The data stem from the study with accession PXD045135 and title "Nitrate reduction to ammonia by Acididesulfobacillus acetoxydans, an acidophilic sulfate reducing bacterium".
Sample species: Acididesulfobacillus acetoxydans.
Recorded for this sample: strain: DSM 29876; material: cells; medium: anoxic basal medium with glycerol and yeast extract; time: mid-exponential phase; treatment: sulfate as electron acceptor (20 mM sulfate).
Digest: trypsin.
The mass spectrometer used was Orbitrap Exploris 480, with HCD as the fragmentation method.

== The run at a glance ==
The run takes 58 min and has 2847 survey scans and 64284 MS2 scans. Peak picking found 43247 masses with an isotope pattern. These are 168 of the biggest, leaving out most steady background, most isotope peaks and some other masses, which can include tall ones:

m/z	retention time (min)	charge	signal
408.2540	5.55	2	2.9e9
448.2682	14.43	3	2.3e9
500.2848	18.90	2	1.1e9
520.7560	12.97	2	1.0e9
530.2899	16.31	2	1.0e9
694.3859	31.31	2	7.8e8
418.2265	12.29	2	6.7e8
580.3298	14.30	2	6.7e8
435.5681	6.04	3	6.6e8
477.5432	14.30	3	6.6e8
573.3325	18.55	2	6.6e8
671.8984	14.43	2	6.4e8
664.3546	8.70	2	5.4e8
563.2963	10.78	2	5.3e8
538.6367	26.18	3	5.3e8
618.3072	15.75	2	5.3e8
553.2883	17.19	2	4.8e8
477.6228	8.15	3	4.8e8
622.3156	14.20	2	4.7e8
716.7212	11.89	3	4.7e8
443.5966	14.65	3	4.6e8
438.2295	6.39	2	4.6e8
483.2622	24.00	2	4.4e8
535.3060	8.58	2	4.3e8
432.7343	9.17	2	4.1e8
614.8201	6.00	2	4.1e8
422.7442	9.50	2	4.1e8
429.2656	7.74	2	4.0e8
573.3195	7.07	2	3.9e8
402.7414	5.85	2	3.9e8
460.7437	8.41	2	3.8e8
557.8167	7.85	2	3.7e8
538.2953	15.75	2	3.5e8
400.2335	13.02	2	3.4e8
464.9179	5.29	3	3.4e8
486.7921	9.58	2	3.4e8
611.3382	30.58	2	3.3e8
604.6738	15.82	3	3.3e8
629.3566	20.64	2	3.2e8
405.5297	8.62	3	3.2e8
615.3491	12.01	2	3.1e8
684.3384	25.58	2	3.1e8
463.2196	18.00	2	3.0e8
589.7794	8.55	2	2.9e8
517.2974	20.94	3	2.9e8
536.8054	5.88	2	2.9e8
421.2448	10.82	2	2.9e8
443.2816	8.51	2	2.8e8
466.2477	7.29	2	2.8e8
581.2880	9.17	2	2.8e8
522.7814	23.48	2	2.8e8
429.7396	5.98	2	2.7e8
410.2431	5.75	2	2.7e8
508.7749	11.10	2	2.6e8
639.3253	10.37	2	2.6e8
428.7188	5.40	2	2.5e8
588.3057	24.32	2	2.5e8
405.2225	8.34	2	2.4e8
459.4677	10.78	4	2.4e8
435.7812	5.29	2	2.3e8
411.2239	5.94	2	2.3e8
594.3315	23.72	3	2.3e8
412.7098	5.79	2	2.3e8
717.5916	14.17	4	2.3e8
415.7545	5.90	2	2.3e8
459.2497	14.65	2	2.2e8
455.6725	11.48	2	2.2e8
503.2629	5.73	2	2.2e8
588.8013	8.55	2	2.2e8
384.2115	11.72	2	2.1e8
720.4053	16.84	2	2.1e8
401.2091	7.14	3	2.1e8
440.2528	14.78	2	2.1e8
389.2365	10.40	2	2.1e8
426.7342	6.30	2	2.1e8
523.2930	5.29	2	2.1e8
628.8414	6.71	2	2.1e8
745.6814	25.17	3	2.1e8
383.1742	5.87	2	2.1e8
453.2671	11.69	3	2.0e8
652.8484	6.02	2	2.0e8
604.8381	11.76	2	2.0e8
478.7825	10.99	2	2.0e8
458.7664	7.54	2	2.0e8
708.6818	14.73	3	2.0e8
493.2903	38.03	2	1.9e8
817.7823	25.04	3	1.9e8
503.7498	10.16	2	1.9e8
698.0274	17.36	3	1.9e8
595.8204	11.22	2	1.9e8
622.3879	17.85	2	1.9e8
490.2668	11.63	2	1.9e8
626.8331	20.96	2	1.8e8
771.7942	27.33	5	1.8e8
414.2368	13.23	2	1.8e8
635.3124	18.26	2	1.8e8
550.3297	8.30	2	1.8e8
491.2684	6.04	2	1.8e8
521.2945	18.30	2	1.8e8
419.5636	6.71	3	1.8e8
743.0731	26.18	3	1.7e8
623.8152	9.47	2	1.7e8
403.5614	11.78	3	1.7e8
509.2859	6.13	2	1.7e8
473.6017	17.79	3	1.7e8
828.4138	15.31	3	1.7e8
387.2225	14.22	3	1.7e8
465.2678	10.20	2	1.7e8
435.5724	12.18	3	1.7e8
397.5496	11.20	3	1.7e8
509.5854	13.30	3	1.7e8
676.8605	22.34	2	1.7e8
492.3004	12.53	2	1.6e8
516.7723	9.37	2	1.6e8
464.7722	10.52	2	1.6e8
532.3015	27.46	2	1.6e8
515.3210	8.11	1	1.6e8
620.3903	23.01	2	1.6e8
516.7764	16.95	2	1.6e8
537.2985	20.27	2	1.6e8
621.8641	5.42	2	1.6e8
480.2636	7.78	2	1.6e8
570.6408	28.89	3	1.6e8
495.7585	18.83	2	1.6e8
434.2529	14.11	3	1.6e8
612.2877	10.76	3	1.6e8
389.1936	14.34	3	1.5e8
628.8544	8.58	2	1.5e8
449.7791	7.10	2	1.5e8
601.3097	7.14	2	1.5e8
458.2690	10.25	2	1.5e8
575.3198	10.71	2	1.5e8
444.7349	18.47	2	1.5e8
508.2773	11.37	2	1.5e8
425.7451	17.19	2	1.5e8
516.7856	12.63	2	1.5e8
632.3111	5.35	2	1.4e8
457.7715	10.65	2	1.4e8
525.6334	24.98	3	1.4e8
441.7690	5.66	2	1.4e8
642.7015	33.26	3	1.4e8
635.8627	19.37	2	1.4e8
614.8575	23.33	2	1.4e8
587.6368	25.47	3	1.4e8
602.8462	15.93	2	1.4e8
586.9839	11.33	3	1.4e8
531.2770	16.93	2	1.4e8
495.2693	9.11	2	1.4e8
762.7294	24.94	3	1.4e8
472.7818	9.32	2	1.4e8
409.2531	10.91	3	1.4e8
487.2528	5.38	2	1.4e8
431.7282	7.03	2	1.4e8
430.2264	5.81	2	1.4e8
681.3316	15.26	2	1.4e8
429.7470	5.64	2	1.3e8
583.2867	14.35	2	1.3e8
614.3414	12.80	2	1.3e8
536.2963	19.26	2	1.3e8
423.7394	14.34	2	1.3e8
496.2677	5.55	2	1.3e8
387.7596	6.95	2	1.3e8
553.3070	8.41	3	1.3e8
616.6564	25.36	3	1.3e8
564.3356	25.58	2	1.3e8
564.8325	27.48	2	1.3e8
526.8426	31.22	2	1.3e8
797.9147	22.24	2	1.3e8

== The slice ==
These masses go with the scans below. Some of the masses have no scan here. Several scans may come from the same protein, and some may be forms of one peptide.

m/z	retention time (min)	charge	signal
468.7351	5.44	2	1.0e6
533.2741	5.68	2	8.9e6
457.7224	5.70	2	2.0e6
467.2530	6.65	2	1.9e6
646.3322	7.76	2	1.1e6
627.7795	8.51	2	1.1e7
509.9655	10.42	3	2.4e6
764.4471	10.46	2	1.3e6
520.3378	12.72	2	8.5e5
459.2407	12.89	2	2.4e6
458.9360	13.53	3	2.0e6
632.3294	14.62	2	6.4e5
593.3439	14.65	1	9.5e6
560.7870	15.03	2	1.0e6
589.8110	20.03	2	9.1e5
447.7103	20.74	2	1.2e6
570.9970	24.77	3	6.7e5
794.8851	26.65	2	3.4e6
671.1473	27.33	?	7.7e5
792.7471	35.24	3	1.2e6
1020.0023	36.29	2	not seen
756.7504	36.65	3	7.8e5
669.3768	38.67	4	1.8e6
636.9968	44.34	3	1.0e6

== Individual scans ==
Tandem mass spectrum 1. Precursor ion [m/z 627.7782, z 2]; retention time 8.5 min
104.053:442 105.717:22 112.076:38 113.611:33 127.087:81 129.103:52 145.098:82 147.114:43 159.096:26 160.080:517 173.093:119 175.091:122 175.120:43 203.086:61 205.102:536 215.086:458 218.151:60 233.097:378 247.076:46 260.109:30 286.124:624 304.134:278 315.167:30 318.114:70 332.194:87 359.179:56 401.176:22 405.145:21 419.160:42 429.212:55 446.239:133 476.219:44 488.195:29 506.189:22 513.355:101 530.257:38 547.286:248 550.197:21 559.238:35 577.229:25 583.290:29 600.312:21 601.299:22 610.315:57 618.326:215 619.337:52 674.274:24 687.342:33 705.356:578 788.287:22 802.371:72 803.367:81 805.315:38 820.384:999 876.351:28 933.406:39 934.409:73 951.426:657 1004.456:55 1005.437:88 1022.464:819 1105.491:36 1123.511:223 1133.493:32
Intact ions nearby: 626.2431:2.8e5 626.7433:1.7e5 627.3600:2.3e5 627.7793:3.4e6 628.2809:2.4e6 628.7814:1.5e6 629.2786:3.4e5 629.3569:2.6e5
ID: MTAMDSATNNAK
Estimated confidence: confident
Competing matches: none close
Protein: ATP synthase gamma chain (atpG, A0A8S0XUT9)
Interpreted peaks:
ion	m/z
imm M	104.053
y1-H2O	129.103
TA-CO internal	145.098
y1	147.114
TA internal	173.093
AM-CO internal	175.091
AM internal	203.086
a2	205.102
b2-H2O	215.086
y2	218.151
b2	233.097
MD internal	247.076
b3-H2O	286.124
b3	304.134
y3-NH3	315.167
AMD internal	318.114
y3	332.194
AMDS internal	405.145
TAMD internal	419.160
y4-NH3	429.212
y4	446.239
y9²⁺	476.219
y5-NH3	530.257
y5	547.286
y6-H2O	600.312
y6-NH3	601.299
y6	618.326
y7-H2O	687.342
y7	705.356
y8-H2O	802.371
y8	820.384
y9-H2O	933.406
y9	951.426
y10-H2O	1004.456
y10-NH3	1005.437
y10	1022.464
y11-H2O	1105.491
y11	1123.511

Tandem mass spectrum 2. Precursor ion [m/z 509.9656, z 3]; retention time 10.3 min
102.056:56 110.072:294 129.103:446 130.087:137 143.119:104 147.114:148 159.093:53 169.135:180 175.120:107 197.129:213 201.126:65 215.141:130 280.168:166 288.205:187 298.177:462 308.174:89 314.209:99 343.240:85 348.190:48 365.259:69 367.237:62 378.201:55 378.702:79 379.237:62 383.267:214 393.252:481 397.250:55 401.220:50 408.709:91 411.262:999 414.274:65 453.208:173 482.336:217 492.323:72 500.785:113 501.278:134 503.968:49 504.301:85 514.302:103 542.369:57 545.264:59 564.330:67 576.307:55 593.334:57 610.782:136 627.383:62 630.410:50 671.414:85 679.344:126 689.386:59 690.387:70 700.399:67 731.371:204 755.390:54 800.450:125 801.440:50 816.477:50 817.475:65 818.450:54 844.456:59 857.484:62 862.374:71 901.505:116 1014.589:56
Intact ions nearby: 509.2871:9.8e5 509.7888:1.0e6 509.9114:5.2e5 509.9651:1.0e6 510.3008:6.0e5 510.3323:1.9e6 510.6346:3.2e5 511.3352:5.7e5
ID: KTNGLLTEEKAPVK
Estimated confidence: confident
Competing matches: none close
Protein: ATP synthase gamma chain (atpG, A0A8S0XUT9)
Interpreted peaks:
ion	m/z
imm E	102.056
y1-H2O	129.103
y1-NH3	130.087
y1	147.114
y3	343.240
y4-NH3	397.250
b4	401.220
y4	414.274
parent-H2O³⁺	503.968
parent-H2O³⁺ iso1	504.301
b5	514.302
y5	542.369
b11²⁺	593.334
b6	627.383
y6	671.414
y13²⁺	700.399
y7	800.450
b8	857.484
y8	901.505
y9	1014.589

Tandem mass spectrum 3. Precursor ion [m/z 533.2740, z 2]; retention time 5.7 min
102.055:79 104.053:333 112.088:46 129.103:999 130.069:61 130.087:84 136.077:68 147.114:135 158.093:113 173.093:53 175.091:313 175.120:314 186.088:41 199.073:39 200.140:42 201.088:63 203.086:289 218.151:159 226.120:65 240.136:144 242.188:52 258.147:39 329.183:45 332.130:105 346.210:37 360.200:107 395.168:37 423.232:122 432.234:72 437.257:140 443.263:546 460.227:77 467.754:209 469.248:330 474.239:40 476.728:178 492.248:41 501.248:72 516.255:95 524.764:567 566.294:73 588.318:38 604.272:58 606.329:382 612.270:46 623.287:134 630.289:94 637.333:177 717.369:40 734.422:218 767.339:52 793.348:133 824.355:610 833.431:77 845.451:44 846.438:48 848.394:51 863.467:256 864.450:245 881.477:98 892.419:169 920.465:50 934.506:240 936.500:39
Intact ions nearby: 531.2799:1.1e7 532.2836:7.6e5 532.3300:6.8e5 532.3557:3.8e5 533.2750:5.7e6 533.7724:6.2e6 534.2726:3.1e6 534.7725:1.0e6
ID: MAEKYPQAK
Estimated confidence: confident
Competing matches: none close
Protein: Thioredoxin reductase (DEACI_2033, A0A8S0Y3M4)
Interpreted peaks:
ion	m/z
imm E	102.055
imm M	104.053
y1-H2O	129.103
y1-NH3	130.087
imm Y	136.077
y1	147.114
AE-CO internal	173.093
a2	175.091
y2-H2O	200.140
AE internal	201.088
b2	203.086
y2	218.151
PQ internal	226.120
EK-H2O internal	240.136
EK internal	258.147
y3-NH3	329.183
b3	332.130
y3	346.210
y7-H2O²⁺	423.232
y7²⁺	432.234
y4	443.263
b4	460.227
y8²⁺	467.754
AEKY internal	492.248
parent-NH3²⁺	524.764
y5	606.329
b5	623.287
y6	734.422
y7-H2O	845.451
y7-NH3	846.438
b7	848.394
y7	863.467
y8	934.506

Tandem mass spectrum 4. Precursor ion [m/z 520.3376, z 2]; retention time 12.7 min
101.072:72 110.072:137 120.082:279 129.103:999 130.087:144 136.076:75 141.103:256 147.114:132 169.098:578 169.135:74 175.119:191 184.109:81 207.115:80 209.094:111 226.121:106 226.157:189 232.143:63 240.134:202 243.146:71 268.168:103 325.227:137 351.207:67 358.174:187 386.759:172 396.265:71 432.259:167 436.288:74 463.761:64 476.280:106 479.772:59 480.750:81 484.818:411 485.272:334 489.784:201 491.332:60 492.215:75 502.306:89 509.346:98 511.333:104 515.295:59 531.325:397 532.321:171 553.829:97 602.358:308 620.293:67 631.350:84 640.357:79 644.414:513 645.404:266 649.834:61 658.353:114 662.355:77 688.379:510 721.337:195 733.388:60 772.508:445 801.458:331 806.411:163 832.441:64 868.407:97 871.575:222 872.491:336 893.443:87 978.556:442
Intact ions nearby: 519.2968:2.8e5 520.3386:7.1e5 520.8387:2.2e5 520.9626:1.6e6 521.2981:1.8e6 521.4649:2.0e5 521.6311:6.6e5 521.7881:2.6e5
ID: APVKLVTVGR
Estimated confidence: confident
Competing matches: none close
Protein: ATP synthase gamma chain (atpG, A0A8S0XUT9)
Interpreted peaks:
ion	m/z
a2	141.103
b2	169.098
y1	175.119
y2	232.143
b3	268.168
PVK internal	325.227
y7²⁺	386.759
b4	396.265
y4	432.259
y8²⁺	436.288
y9²⁺	484.818
b5-H2O	491.332
b5	509.346
parent-H2O²⁺	511.333
y5	531.325
y6	644.414
y7	772.508
y8	871.575

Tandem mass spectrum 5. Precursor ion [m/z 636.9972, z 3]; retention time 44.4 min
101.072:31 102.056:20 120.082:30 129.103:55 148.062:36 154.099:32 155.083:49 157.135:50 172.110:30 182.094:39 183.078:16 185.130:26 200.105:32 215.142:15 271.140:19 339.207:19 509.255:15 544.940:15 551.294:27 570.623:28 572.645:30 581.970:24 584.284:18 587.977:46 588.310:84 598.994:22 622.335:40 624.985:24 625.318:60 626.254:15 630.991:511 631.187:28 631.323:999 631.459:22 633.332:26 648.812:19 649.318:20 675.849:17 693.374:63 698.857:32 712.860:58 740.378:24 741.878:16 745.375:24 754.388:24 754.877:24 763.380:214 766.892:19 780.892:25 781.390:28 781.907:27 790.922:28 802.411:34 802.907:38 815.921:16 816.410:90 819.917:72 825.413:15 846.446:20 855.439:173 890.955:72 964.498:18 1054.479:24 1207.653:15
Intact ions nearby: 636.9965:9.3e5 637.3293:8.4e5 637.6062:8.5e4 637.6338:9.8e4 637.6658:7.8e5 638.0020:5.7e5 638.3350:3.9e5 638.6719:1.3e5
ID: QAAITKEISEIVGGAAALE plus a potassium ion in place of a proton (+37.956 Da), site not determined
Estimated confidence: tentative
Competing matches: none close
Protein: ATP synthase gamma chain (atpG, A0A8S0XUT9), if the peptide is right
Interpreted peaks:
ion	m/z
a1	101.072
imm E	102.056
y1	148.062
AI-CO internal	157.135
a2	172.110
b2-H2O	182.094
b2-NH3	183.078
AI internal	185.130
b2	200.105
b3	271.140
y7	588.310
parent-H2O³⁺	630.991
parent-NH3³⁺	631.323
y14²⁺	712.860
b15-NH3²⁺	745.375
y15-H2O²⁺	754.388
y15-NH3²⁺	754.877
y15²⁺	763.380
b16-NH3²⁺	780.892
b16-NH3²⁺ iso1	781.390
b17-H2O²⁺	815.921
b17-NH3²⁺	816.410
y16²⁺	819.917
y17-H2O²⁺	846.446
y17²⁺	855.439
y18²⁺	890.955
y11	1054.479

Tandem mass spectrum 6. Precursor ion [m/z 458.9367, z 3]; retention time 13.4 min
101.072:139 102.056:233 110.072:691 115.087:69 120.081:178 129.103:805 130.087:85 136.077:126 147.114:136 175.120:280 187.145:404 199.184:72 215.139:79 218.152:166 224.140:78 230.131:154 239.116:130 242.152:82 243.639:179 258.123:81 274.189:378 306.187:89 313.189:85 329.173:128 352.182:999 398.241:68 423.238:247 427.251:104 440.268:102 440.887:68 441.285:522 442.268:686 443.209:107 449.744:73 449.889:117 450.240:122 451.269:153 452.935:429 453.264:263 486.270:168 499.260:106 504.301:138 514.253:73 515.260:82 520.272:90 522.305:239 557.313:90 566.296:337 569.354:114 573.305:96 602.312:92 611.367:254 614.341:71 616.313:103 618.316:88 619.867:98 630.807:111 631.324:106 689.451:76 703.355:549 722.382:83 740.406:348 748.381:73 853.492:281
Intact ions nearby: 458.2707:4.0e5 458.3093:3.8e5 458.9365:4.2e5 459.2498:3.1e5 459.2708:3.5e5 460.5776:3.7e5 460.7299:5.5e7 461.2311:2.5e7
ID: HTLAVLEGRPGPK
Estimated confidence: confident
Competing matches: none close
Protein: Anthranilate phosphoribosyltransferase (trpD, A0A8S0WPN4)
Interpreted peaks:
ion	m/z
imm E	102.056
imm H	110.072
y1-H2O	129.103
y1-NH3	130.087
y1	147.114
b2	239.116
y6²⁺	306.187
y4	398.241
b4	423.238
y8²⁺	427.251
parent-H2O³⁺	452.935
parent-NH3³⁺	453.264
b5-H2O	504.301
b5	522.305
b11-H2O²⁺	557.313
y6	611.367
y7	740.406
y8	853.492

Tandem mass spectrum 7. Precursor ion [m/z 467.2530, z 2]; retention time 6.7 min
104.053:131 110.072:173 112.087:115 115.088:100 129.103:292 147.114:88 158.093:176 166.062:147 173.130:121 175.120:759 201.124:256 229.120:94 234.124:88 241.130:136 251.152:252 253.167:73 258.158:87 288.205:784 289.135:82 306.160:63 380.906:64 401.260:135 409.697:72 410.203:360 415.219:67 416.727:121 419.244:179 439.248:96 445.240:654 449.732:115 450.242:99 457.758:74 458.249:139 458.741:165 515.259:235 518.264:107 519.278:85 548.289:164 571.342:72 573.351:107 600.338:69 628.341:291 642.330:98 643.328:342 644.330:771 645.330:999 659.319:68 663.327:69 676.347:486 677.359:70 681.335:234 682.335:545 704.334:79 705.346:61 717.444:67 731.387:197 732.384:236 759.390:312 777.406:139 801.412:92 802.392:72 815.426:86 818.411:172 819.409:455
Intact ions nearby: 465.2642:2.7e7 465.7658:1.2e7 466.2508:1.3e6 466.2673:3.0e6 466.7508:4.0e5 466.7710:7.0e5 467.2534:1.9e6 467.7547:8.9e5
ID: TRQELMR
Estimated confidence: confident
Competing matches: none close
Protein: Winged helix-turn-helix DNA-binding domain protein (DEACI_2114, A0A8S0XDA1)
Interpreted peaks:
ion	m/z
imm M	104.053
imm R-NH3	112.087
y1-NH3	158.093
y1	175.120
b2-NH3	241.130
b2	258.158
y2-NH3	289.135
y2	306.160
y6²⁺	416.727
y3	419.244
parent-H2O²⁺	458.249
parent-NH3²⁺	458.741
b4	515.259
y4	548.289
b5	628.341
y5-NH3	659.319
y5	676.347
a6	731.387
b6	759.390
y6-NH3	815.426

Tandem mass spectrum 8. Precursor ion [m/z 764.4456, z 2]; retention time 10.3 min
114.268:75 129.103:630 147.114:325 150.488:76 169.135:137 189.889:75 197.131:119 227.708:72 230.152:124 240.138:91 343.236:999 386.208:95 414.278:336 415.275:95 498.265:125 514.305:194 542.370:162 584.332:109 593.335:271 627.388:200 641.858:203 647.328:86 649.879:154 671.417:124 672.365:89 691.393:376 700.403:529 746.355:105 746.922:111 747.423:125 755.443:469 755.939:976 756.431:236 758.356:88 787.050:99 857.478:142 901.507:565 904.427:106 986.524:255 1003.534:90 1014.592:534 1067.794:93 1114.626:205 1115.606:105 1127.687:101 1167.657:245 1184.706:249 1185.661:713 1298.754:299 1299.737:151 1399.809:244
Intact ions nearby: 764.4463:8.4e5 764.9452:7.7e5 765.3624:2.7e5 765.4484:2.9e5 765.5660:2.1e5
The same neutral mass as scan 2, at another charge and at about the same time. Recurring here: that scan's y1, y3, y4, y5, y6, y8, y9 and y13²⁺.
ID: KTNGLLTEEKAPVK
Estimated confidence: confident
Competing matches: none close
Protein: ATP synthase gamma chain (atpG, A0A8S0XUT9)
Interpreted peaks:
ion	m/z
y1-H2O	129.103
y1	147.114
PV-CO internal	169.135
PV internal	197.131
b2	230.152
y3	343.236
TNGL internal	386.208
y4	414.278
b5	514.305
y5	542.370
b11-H2O²⁺	584.332
b11²⁺	593.335
b6	627.388
b12²⁺	641.858
y12²⁺	649.879
y6	671.417
b13²⁺	691.393
y13²⁺	700.403
parent-H2O²⁺	755.443
parent-NH3²⁺	755.939
b8	857.478
y8	901.507
b9	986.524
y9	1014.592
b10	1114.626
y10	1127.687
b11-H2O	1167.657
y11	1184.706
b11	1185.661
y12	1298.754
y13	1399.809

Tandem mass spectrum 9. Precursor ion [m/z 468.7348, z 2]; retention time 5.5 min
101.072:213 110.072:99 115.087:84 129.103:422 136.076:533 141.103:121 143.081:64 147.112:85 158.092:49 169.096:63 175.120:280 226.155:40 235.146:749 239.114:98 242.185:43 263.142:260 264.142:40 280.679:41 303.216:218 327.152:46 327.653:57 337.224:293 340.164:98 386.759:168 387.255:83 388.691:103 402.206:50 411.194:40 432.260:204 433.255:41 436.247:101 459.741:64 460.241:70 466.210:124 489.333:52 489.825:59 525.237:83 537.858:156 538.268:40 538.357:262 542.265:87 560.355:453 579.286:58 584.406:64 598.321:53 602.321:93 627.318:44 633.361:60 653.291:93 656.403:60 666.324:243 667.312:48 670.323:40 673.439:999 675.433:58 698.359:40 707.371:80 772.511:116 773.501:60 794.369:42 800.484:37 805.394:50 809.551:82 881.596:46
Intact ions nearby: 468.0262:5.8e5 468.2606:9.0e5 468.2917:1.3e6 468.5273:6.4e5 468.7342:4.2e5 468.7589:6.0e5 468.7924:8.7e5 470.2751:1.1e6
ID: AAQSLGM[Oxidation]SR
Estimated confidence: fairly confident
Competing matches: none close
Protein: RNA polymerase sigma factor 54 interaction domain protein (DEACI_1252, A0A8S0W7C9)
Interpreted peaks:
ion	m/z
imm Q	101.072
a2	115.087
b2	143.081
y1-NH3	158.092
y1	175.120
b4-H2O	340.164
y7-H2O²⁺	388.691
y4-CH4SO	402.206
y4	466.210
y5	579.286
y6-CH4SO	602.321
y6	666.324
y7	794.369

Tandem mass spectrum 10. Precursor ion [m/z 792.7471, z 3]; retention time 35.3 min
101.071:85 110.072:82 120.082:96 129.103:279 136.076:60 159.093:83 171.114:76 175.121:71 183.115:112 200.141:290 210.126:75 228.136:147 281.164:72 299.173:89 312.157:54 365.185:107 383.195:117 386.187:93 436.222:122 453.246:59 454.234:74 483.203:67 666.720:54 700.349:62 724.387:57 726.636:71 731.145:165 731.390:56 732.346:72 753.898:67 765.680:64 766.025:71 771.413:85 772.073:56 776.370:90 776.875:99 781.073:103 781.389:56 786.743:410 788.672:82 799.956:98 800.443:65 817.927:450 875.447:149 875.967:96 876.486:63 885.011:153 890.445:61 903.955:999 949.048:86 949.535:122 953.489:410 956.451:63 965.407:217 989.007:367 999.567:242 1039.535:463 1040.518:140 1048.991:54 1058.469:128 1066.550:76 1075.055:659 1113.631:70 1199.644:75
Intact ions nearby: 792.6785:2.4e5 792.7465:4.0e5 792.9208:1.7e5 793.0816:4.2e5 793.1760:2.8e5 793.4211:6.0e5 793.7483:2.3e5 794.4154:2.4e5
ID: QVATAVGDGAVAAVNAERYLMNR
Estimated confidence: fairly confident
Competing matches: none close
Protein: Thioredoxin reductase (DEACI_2033, A0A8S0Y3M4)
Interpreted peaks:
ion	m/z
a1	101.071
imm Y	136.076
VA internal	171.114
y1	175.121
a2	200.141
b2-H2O	210.126
b2	228.136
b3-H2O	281.164
b3	299.173
b4-NH3	383.195
b5-H2O	453.246
b5-NH3	454.234
y13²⁺	753.898
b9-H2O	781.389
parent-H2O³⁺	786.743
y15²⁺	817.927
y16²⁺	875.447
y17²⁺	903.955
y18²⁺	953.489
y19²⁺	989.007
y20²⁺	1039.535
y21-NH3²⁺	1066.550
y21²⁺	1075.055

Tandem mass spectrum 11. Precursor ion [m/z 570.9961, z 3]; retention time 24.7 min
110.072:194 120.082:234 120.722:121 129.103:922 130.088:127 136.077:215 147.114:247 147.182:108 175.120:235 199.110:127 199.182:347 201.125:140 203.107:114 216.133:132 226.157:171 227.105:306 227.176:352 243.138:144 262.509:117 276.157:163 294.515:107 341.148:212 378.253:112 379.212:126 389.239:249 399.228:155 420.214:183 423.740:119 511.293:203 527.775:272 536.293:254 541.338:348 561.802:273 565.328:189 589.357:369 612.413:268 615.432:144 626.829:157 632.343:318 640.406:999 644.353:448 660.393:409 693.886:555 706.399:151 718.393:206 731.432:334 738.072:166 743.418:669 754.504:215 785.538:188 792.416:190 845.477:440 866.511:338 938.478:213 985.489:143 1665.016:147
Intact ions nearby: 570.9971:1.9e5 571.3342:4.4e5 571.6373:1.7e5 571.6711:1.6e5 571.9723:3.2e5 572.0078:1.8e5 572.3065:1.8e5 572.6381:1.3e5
ID: KLLADVPENAATVIEK
Estimated confidence: confident
Competing matches: none close
Protein: Hemerythrin HHE cation binding domain protein (DEACI_0744, A0A8S0WLN5)
Interpreted peaks:
ion	m/z
y1-H2O	129.103
y1-NH3	130.088
y1	147.114
y2	276.157
PEN internal	341.148
y3	389.239
LADV internal	399.228
y10-NH3²⁺	527.775
y10²⁺	536.293
b5	541.338
parent-NH3³⁺	565.328
y5	589.357
a6	612.413
b6	640.406
y6	660.393
y7	731.432
y8	845.477
b8	866.511

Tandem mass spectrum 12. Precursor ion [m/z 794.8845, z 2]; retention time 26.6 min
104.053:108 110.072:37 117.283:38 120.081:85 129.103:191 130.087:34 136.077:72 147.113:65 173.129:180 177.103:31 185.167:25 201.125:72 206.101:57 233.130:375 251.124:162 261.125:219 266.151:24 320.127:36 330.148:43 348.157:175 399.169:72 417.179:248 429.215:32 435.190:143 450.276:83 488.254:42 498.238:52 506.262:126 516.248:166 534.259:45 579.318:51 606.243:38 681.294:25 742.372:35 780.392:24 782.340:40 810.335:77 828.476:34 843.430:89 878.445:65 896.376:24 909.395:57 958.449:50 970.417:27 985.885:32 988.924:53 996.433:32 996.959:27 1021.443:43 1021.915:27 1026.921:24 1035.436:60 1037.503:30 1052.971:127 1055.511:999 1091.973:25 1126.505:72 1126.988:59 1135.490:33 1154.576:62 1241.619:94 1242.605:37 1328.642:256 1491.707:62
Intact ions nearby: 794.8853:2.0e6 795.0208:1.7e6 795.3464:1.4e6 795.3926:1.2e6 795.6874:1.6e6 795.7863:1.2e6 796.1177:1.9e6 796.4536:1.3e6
ID: not identified

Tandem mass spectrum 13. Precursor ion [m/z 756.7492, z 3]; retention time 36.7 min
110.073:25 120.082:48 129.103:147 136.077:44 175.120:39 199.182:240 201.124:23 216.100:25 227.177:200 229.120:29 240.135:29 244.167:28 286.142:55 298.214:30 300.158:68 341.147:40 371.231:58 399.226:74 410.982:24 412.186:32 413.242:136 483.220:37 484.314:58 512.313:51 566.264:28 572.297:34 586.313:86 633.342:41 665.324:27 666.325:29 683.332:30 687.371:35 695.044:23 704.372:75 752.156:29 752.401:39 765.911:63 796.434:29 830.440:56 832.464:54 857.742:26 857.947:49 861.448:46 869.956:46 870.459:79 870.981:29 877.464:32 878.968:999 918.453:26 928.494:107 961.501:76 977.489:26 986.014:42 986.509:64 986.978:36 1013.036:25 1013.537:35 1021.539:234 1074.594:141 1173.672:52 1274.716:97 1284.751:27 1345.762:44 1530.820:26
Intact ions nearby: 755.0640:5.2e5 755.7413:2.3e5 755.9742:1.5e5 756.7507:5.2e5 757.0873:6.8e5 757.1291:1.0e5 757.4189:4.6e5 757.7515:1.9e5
ID: LLADVPENAATVIEKASQAATR
Estimated confidence: confident
Competing matches: none close
Protein: Hemerythrin HHE cation binding domain protein (DEACI_0744, A0A8S0WLN5)
Interpreted peaks:
ion	m/z
y1	175.120
a2	199.182
TV internal	201.124
SQ internal	216.100
b2	227.177
ADV internal	286.142
b3	298.214
LAD internal	300.158
PEN internal	341.147
IEK internal	371.231
LADV internal	399.226
PENA internal	412.186
b4	413.242
PENAA internal	483.220
a5	484.314
b5	512.313
y6	633.342
y7	704.372
y15²⁺	765.911
y16²⁺	830.440
y8	832.464
y17-H2O²⁺	869.956
y17-NH3²⁺	870.459
y17²⁺	878.968
y18²⁺	928.494
y9	961.501
b10-NH3	977.489
y19²⁺	986.014
y19²⁺ iso1	986.509
y20-NH3²⁺	1013.036
y20-NH3²⁺ iso1	1013.537
y20²⁺	1021.539
y10	1074.594
y11	1173.672
y12	1274.716
y13	1345.762
y15	1530.820

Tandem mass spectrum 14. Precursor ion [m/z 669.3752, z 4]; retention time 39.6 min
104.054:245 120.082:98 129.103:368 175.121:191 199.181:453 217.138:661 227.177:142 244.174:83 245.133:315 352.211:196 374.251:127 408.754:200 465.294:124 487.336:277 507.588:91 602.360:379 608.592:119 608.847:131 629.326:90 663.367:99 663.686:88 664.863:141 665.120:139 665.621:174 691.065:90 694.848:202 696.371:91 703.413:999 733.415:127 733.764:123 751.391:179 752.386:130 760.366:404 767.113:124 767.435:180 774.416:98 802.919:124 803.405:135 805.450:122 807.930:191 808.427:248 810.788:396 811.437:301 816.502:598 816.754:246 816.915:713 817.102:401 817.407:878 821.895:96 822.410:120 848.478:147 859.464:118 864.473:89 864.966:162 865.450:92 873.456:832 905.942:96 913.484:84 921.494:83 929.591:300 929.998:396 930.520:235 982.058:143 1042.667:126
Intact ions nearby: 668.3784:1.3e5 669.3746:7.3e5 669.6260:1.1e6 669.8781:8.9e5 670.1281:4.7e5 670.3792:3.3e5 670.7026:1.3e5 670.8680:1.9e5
ID: MLMTKDDLTRDQALLLLTDLAKR
Estimated confidence: confident
Competing matches: none close
Protein: Cytosolic protein (DEACI_0978, A0A8S0W9E1)
Interpreted peaks:
ion	m/z
imm M	104.054
y1	175.121
LL-CO internal	199.181
a2	217.138
LL internal	227.177
y4²⁺	244.174
b2	245.133
y6²⁺	352.211
y3	374.251
y7²⁺	408.754
y8²⁺	465.294
y4	487.336
y5	602.360
parent-H2O⁴⁺	664.863
parent-NH3⁴⁺	665.120
y6	703.413
y19³⁺	733.415
b13²⁺	760.366
y20³⁺	767.113
y21³⁺	810.788
y7	816.502
b14²⁺	816.915
y22³⁺	848.478
b15²⁺	873.456
b16-NH3²⁺	921.494
y8	929.591
b16²⁺	929.998
y9	1042.667

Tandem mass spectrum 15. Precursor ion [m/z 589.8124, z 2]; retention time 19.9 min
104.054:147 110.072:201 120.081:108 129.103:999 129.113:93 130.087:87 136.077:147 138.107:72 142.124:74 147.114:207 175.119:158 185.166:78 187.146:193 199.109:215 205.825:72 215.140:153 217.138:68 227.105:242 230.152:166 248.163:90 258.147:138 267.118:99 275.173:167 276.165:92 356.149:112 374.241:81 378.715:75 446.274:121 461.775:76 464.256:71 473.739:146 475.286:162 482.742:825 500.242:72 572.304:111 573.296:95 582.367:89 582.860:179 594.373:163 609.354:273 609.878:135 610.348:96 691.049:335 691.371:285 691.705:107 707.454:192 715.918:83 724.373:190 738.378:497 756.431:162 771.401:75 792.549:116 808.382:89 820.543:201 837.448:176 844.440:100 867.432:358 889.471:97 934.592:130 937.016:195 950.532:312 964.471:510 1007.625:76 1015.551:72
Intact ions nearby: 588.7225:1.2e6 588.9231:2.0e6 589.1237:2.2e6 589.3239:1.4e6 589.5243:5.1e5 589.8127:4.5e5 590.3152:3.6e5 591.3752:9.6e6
ID: LTPEEYGLTR
Estimated confidence: confident
Competing matches: none close
Protein: Anthranilate phosphoribosyltransferase (trpD, A0A8S0WPN4)
Interpreted peaks:
ion	m/z
imm R	129.113
imm Y	136.077
y1	175.119
a2	187.146
b2	215.140
y2	276.165
PEE internal	356.149
y4	446.274
y8-H2O²⁺	473.739
y8²⁺	482.742
y6	738.378
y7	867.432
y8	964.471

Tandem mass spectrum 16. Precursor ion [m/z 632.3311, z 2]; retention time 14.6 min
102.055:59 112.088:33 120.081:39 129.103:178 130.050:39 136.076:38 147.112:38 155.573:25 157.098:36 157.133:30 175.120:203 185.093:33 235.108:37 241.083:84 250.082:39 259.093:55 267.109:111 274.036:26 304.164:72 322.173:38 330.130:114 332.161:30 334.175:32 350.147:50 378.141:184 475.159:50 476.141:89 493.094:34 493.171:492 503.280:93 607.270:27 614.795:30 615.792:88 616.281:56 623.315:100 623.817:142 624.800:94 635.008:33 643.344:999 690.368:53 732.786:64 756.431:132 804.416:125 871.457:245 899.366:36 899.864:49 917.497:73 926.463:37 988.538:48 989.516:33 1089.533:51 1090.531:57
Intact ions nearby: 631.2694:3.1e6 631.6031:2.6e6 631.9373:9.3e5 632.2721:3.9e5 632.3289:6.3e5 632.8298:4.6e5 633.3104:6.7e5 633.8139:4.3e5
ID: [Acetyl]-SEAINNRVYR
Estimated confidence: confident
Competing matches: none close
Protein: Hemerythrin HHE cation binding domain protein (DEACI_0744, A0A8S0WLN5)
Interpreted peaks:
ion	m/z
a1	102.055
imm R-NH3	112.088
b1	130.050
imm Y	136.076
y1	175.120
b2-H2O	241.083
b2	259.093
b3	330.130
y8²⁺	503.280
parent-H2O²⁺	623.315
parent-NH3²⁺	623.817
y5-NH3	690.368
y6-NH3	804.416
y7-NH3	917.497
b8	926.463
y8-NH3	988.538
b9	1089.533
b9 iso1	1090.531

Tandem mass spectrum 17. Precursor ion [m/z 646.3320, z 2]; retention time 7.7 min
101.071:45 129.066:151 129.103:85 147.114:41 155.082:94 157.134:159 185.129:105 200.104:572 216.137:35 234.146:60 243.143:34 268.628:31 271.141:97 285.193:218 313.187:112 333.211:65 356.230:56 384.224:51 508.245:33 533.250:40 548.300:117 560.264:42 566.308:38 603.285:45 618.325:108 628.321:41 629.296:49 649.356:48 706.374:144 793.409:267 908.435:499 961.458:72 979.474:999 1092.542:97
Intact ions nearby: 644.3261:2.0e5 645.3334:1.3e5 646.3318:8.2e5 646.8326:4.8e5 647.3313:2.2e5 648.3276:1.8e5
ID: GAAIADSGTSQVSK
Estimated confidence: confident
Competing matches: none close
Protein: Transcobalamin-like C-terminal domain-containing protein (DEACI_1689, A0A8S0WA99)
Interpreted peaks:
ion	m/z
a2	101.071
b2	129.066
y1-H2O	129.103
y1	147.114
AI-CO internal	157.134
AI internal	185.129
b3	200.104
y2-H2O	216.137
y2	234.146
a4	285.193
b4	313.187
y3	333.211
a5	356.230
b5	384.224
y5	548.300
y6	649.356
y7	706.374
y8	793.409
y9	908.435
y10-H2O	961.458
y10	979.474

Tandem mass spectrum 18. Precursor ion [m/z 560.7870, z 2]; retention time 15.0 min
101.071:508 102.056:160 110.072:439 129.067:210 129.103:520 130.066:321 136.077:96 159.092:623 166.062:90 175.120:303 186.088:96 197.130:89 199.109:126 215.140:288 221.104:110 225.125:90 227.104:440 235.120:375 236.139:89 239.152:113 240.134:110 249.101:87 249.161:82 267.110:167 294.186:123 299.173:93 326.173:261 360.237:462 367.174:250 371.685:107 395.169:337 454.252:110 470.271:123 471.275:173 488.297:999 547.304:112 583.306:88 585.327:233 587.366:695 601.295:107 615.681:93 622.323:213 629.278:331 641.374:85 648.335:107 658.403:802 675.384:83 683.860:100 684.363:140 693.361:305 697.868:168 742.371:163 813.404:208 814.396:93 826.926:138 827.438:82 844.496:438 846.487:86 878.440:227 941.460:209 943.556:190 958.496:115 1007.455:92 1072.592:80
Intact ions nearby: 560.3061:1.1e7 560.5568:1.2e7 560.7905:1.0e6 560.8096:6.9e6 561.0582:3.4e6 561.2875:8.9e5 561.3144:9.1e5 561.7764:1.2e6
ID: ELGQAGEFAAK
Estimated confidence: fairly confident
Competing matches: none close
Protein: Phosphate propanoyltransferase (DEACI_0805, A0A8S0XCS4)
Interpreted peaks:
ion	m/z
imm Q	101.071
a1	102.056
y1-H2O	129.103
a2	215.140
b2-H2O	225.125
y6	622.323
y7	693.361
y9	878.440
Further peaks fit a co-eluting peptide: GAEHPHLAQKPEVWAVQGKR [z=4] - b2 129.067, y1 175.120, y3 360.237, b4 395.169, y4 488.297, y5 587.366, b6 629.278, y6 658.403, b8 813.404, b9 941.460, y9 1072.592

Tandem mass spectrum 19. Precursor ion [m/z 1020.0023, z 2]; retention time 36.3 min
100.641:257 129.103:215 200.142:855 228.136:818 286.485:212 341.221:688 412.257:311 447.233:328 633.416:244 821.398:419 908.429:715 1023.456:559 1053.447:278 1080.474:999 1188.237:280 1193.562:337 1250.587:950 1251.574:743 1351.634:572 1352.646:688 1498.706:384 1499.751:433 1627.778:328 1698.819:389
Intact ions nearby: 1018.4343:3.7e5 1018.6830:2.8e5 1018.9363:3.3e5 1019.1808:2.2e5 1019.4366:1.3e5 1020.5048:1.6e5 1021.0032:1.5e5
ID: NIIAEFTGLGDSPNYSQGR
Estimated confidence: confident
Competing matches: none close
Protein: ATP synthase gamma chain (atpG, A0A8S0XUT9)
Interpreted peaks:
ion	m/z
a2	200.142
b2	228.136
b3	341.221
b4	412.257
y4	447.233
y7	821.398
y8	908.429
y9	1023.456
y10	1080.474
y11	1193.562
y12	1250.587
y13	1351.634
y13 iso1	1352.646
y14	1498.706

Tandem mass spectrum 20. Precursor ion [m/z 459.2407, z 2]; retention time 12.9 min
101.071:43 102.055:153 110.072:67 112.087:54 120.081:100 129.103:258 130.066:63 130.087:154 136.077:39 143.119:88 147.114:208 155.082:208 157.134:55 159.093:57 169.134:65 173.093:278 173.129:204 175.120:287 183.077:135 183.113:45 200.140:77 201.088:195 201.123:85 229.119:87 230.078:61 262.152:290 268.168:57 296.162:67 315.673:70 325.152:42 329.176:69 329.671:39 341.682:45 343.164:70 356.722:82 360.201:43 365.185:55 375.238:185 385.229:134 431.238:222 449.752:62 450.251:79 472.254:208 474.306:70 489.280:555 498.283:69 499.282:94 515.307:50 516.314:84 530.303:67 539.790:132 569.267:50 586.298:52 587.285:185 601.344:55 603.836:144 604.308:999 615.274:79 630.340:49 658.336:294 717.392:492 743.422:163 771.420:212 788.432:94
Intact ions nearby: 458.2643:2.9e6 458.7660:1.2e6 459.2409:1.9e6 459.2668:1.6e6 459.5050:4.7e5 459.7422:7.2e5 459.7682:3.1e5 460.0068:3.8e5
ID: EALDNLSR
Estimated confidence: confident
Competing matches: none close
Protein: Anthranilate phosphoribosyltransferase (trpD, A0A8S0WPN4)
Interpreted peaks:
ion	m/z
a1	102.055
imm R-NH3	112.087
a2	173.093
y1	175.120
b2-H2O	183.077
b2	201.088
LD internal	229.119
DN internal	230.078
y2	262.152
b3-H2O	296.162
LDN internal	343.164
y3	375.238
y4-NH3	472.254
y4	489.280
y5-H2O	586.298
y5-NH3	587.285
y5	604.308
y6	717.392
y7	788.432
Further peaks fit a co-eluting peptide: SLQVHGQKVEQAVAGQR [z=4] - b2 201.123, y3 360.201, y4 431.238, y5 530.303, y6 601.344

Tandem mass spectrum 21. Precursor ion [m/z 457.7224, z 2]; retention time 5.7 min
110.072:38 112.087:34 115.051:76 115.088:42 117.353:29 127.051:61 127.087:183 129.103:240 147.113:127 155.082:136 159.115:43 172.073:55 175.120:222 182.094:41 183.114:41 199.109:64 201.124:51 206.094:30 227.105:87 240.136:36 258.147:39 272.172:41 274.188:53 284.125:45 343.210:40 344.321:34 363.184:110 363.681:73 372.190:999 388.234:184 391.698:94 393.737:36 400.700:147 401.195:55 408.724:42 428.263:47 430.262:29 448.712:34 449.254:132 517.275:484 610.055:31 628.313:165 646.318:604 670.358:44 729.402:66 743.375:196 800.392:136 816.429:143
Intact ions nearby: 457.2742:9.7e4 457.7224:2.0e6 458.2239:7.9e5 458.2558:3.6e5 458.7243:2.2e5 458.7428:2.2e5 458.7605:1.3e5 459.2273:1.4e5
ID: GGGPEENVR
Estimated confidence: confident
Competing matches: none close
Protein: Anthranilate phosphoribosyltransferase (trpD, A0A8S0WPN4)
Interpreted peaks:
ion	m/z
imm R-NH3	112.087
b2	115.051
GP-CO internal	127.087
GP internal	155.082
b3	172.073
y1	175.120
PE-CO internal	199.109
PE internal	227.105
y2	274.188
GPE internal	284.125
y6-H2O²⁺	363.184
y6-NH3²⁺	363.681
y6²⁺	372.190
y3	388.234
y7-H2O²⁺	391.698
y7²⁺	400.700
parent-H2O²⁺	448.712
y4	517.275
y5-H2O	628.313
y5	646.318
y6	743.375
y7	800.392

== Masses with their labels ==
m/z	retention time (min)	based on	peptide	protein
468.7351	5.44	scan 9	AAQSLGM[Oxidation]SR	RNA polymerase sigma factor 54 interaction domain protein (A0A8S0W7C9)
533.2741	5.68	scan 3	MAEKYPQAK	Thioredoxin reductase (A0A8S0Y3M4)
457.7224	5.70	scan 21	GGGPEENVR	trpD
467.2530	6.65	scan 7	TRQELMR	Winged helix-turn-helix DNA-binding domain protein (A0A8S0XDA1)
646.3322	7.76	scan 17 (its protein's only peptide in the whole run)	GAAIADSGTSQVSK	Transcobalamin-like C-terminal domain-containing protein (A0A8S0WA99) (rests on one peptide)
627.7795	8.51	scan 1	MTAMDSATNNAK	atpG
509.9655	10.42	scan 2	KTNGLLTEEKAPVK	atpG
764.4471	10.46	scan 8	KTNGLLTEEKAPVK	atpG
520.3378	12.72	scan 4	APVKLVTVGR	atpG
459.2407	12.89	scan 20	EALDNLSR	trpD
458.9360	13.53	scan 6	HTLAVLEGRPGPK	trpD
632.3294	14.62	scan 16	[Acetyl]-SEAINNRVYR	Hemerythrin HHE cation binding domain protein (A0A8S0WLN5)
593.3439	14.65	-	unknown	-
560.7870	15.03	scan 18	ELGQAGEFAAK	Phosphate propanoyltransferase (A0A8S0XCS4)
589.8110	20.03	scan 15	LTPEEYGLTR	trpD
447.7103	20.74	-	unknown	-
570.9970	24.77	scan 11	KLLADVPENAATVIEK	Hemerythrin HHE cation binding domain protein (A0A8S0WLN5)
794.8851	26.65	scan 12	unknown	-
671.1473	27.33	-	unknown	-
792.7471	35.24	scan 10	QVATAVGDGAVAAVNAERYLMNR	Thioredoxin reductase (A0A8S0Y3M4)
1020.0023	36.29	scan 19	NIIAEFTGLGDSPNYSQGR	atpG
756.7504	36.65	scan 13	LLADVPENAATVIEKASQAATR	Hemerythrin HHE cation binding domain protein (A0A8S0WLN5)
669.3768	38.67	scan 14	MLMTKDDLTRDQALLLLTDLAKR	Cytosolic protein (A0A8S0W9E1)
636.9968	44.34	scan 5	QAAITKEISEIVGGAAALE with a potassium ion in place of a proton (+37.956 Da) (unlocalised) (only a guess)	atpG, if the peptide is right

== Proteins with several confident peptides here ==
- Scans 1, 2, 4, 8 and 19: 4 peptides of ATP synthase gamma chain (atpG, A0A8S0XUT9). These scans cover residues 98-117, 129-147 and 237-248 of its 281 residues. Scan 5 may belong here too.
- Scans 3 and 10: 2 peptides of Thioredoxin reductase (DEACI_2033, A0A8S0Y3M4). These scans cover residues 44-52 and 401-423 of its 427 residues.
- Scans 6, 15, 20 and 21: 4 peptides of Anthranilate phosphoribosyltransferase (trpD, A0A8S0WPN4). These scans cover residues 6-13, 249-258 and 266-287 of its 341 residues.
- Scans 11, 13 and 16: 3 peptides of Hemerythrin HHE cation binding domain protein (DEACI_0744, A0A8S0WLN5). These scans cover residues 2-11 and 186-208 of its 410 residues.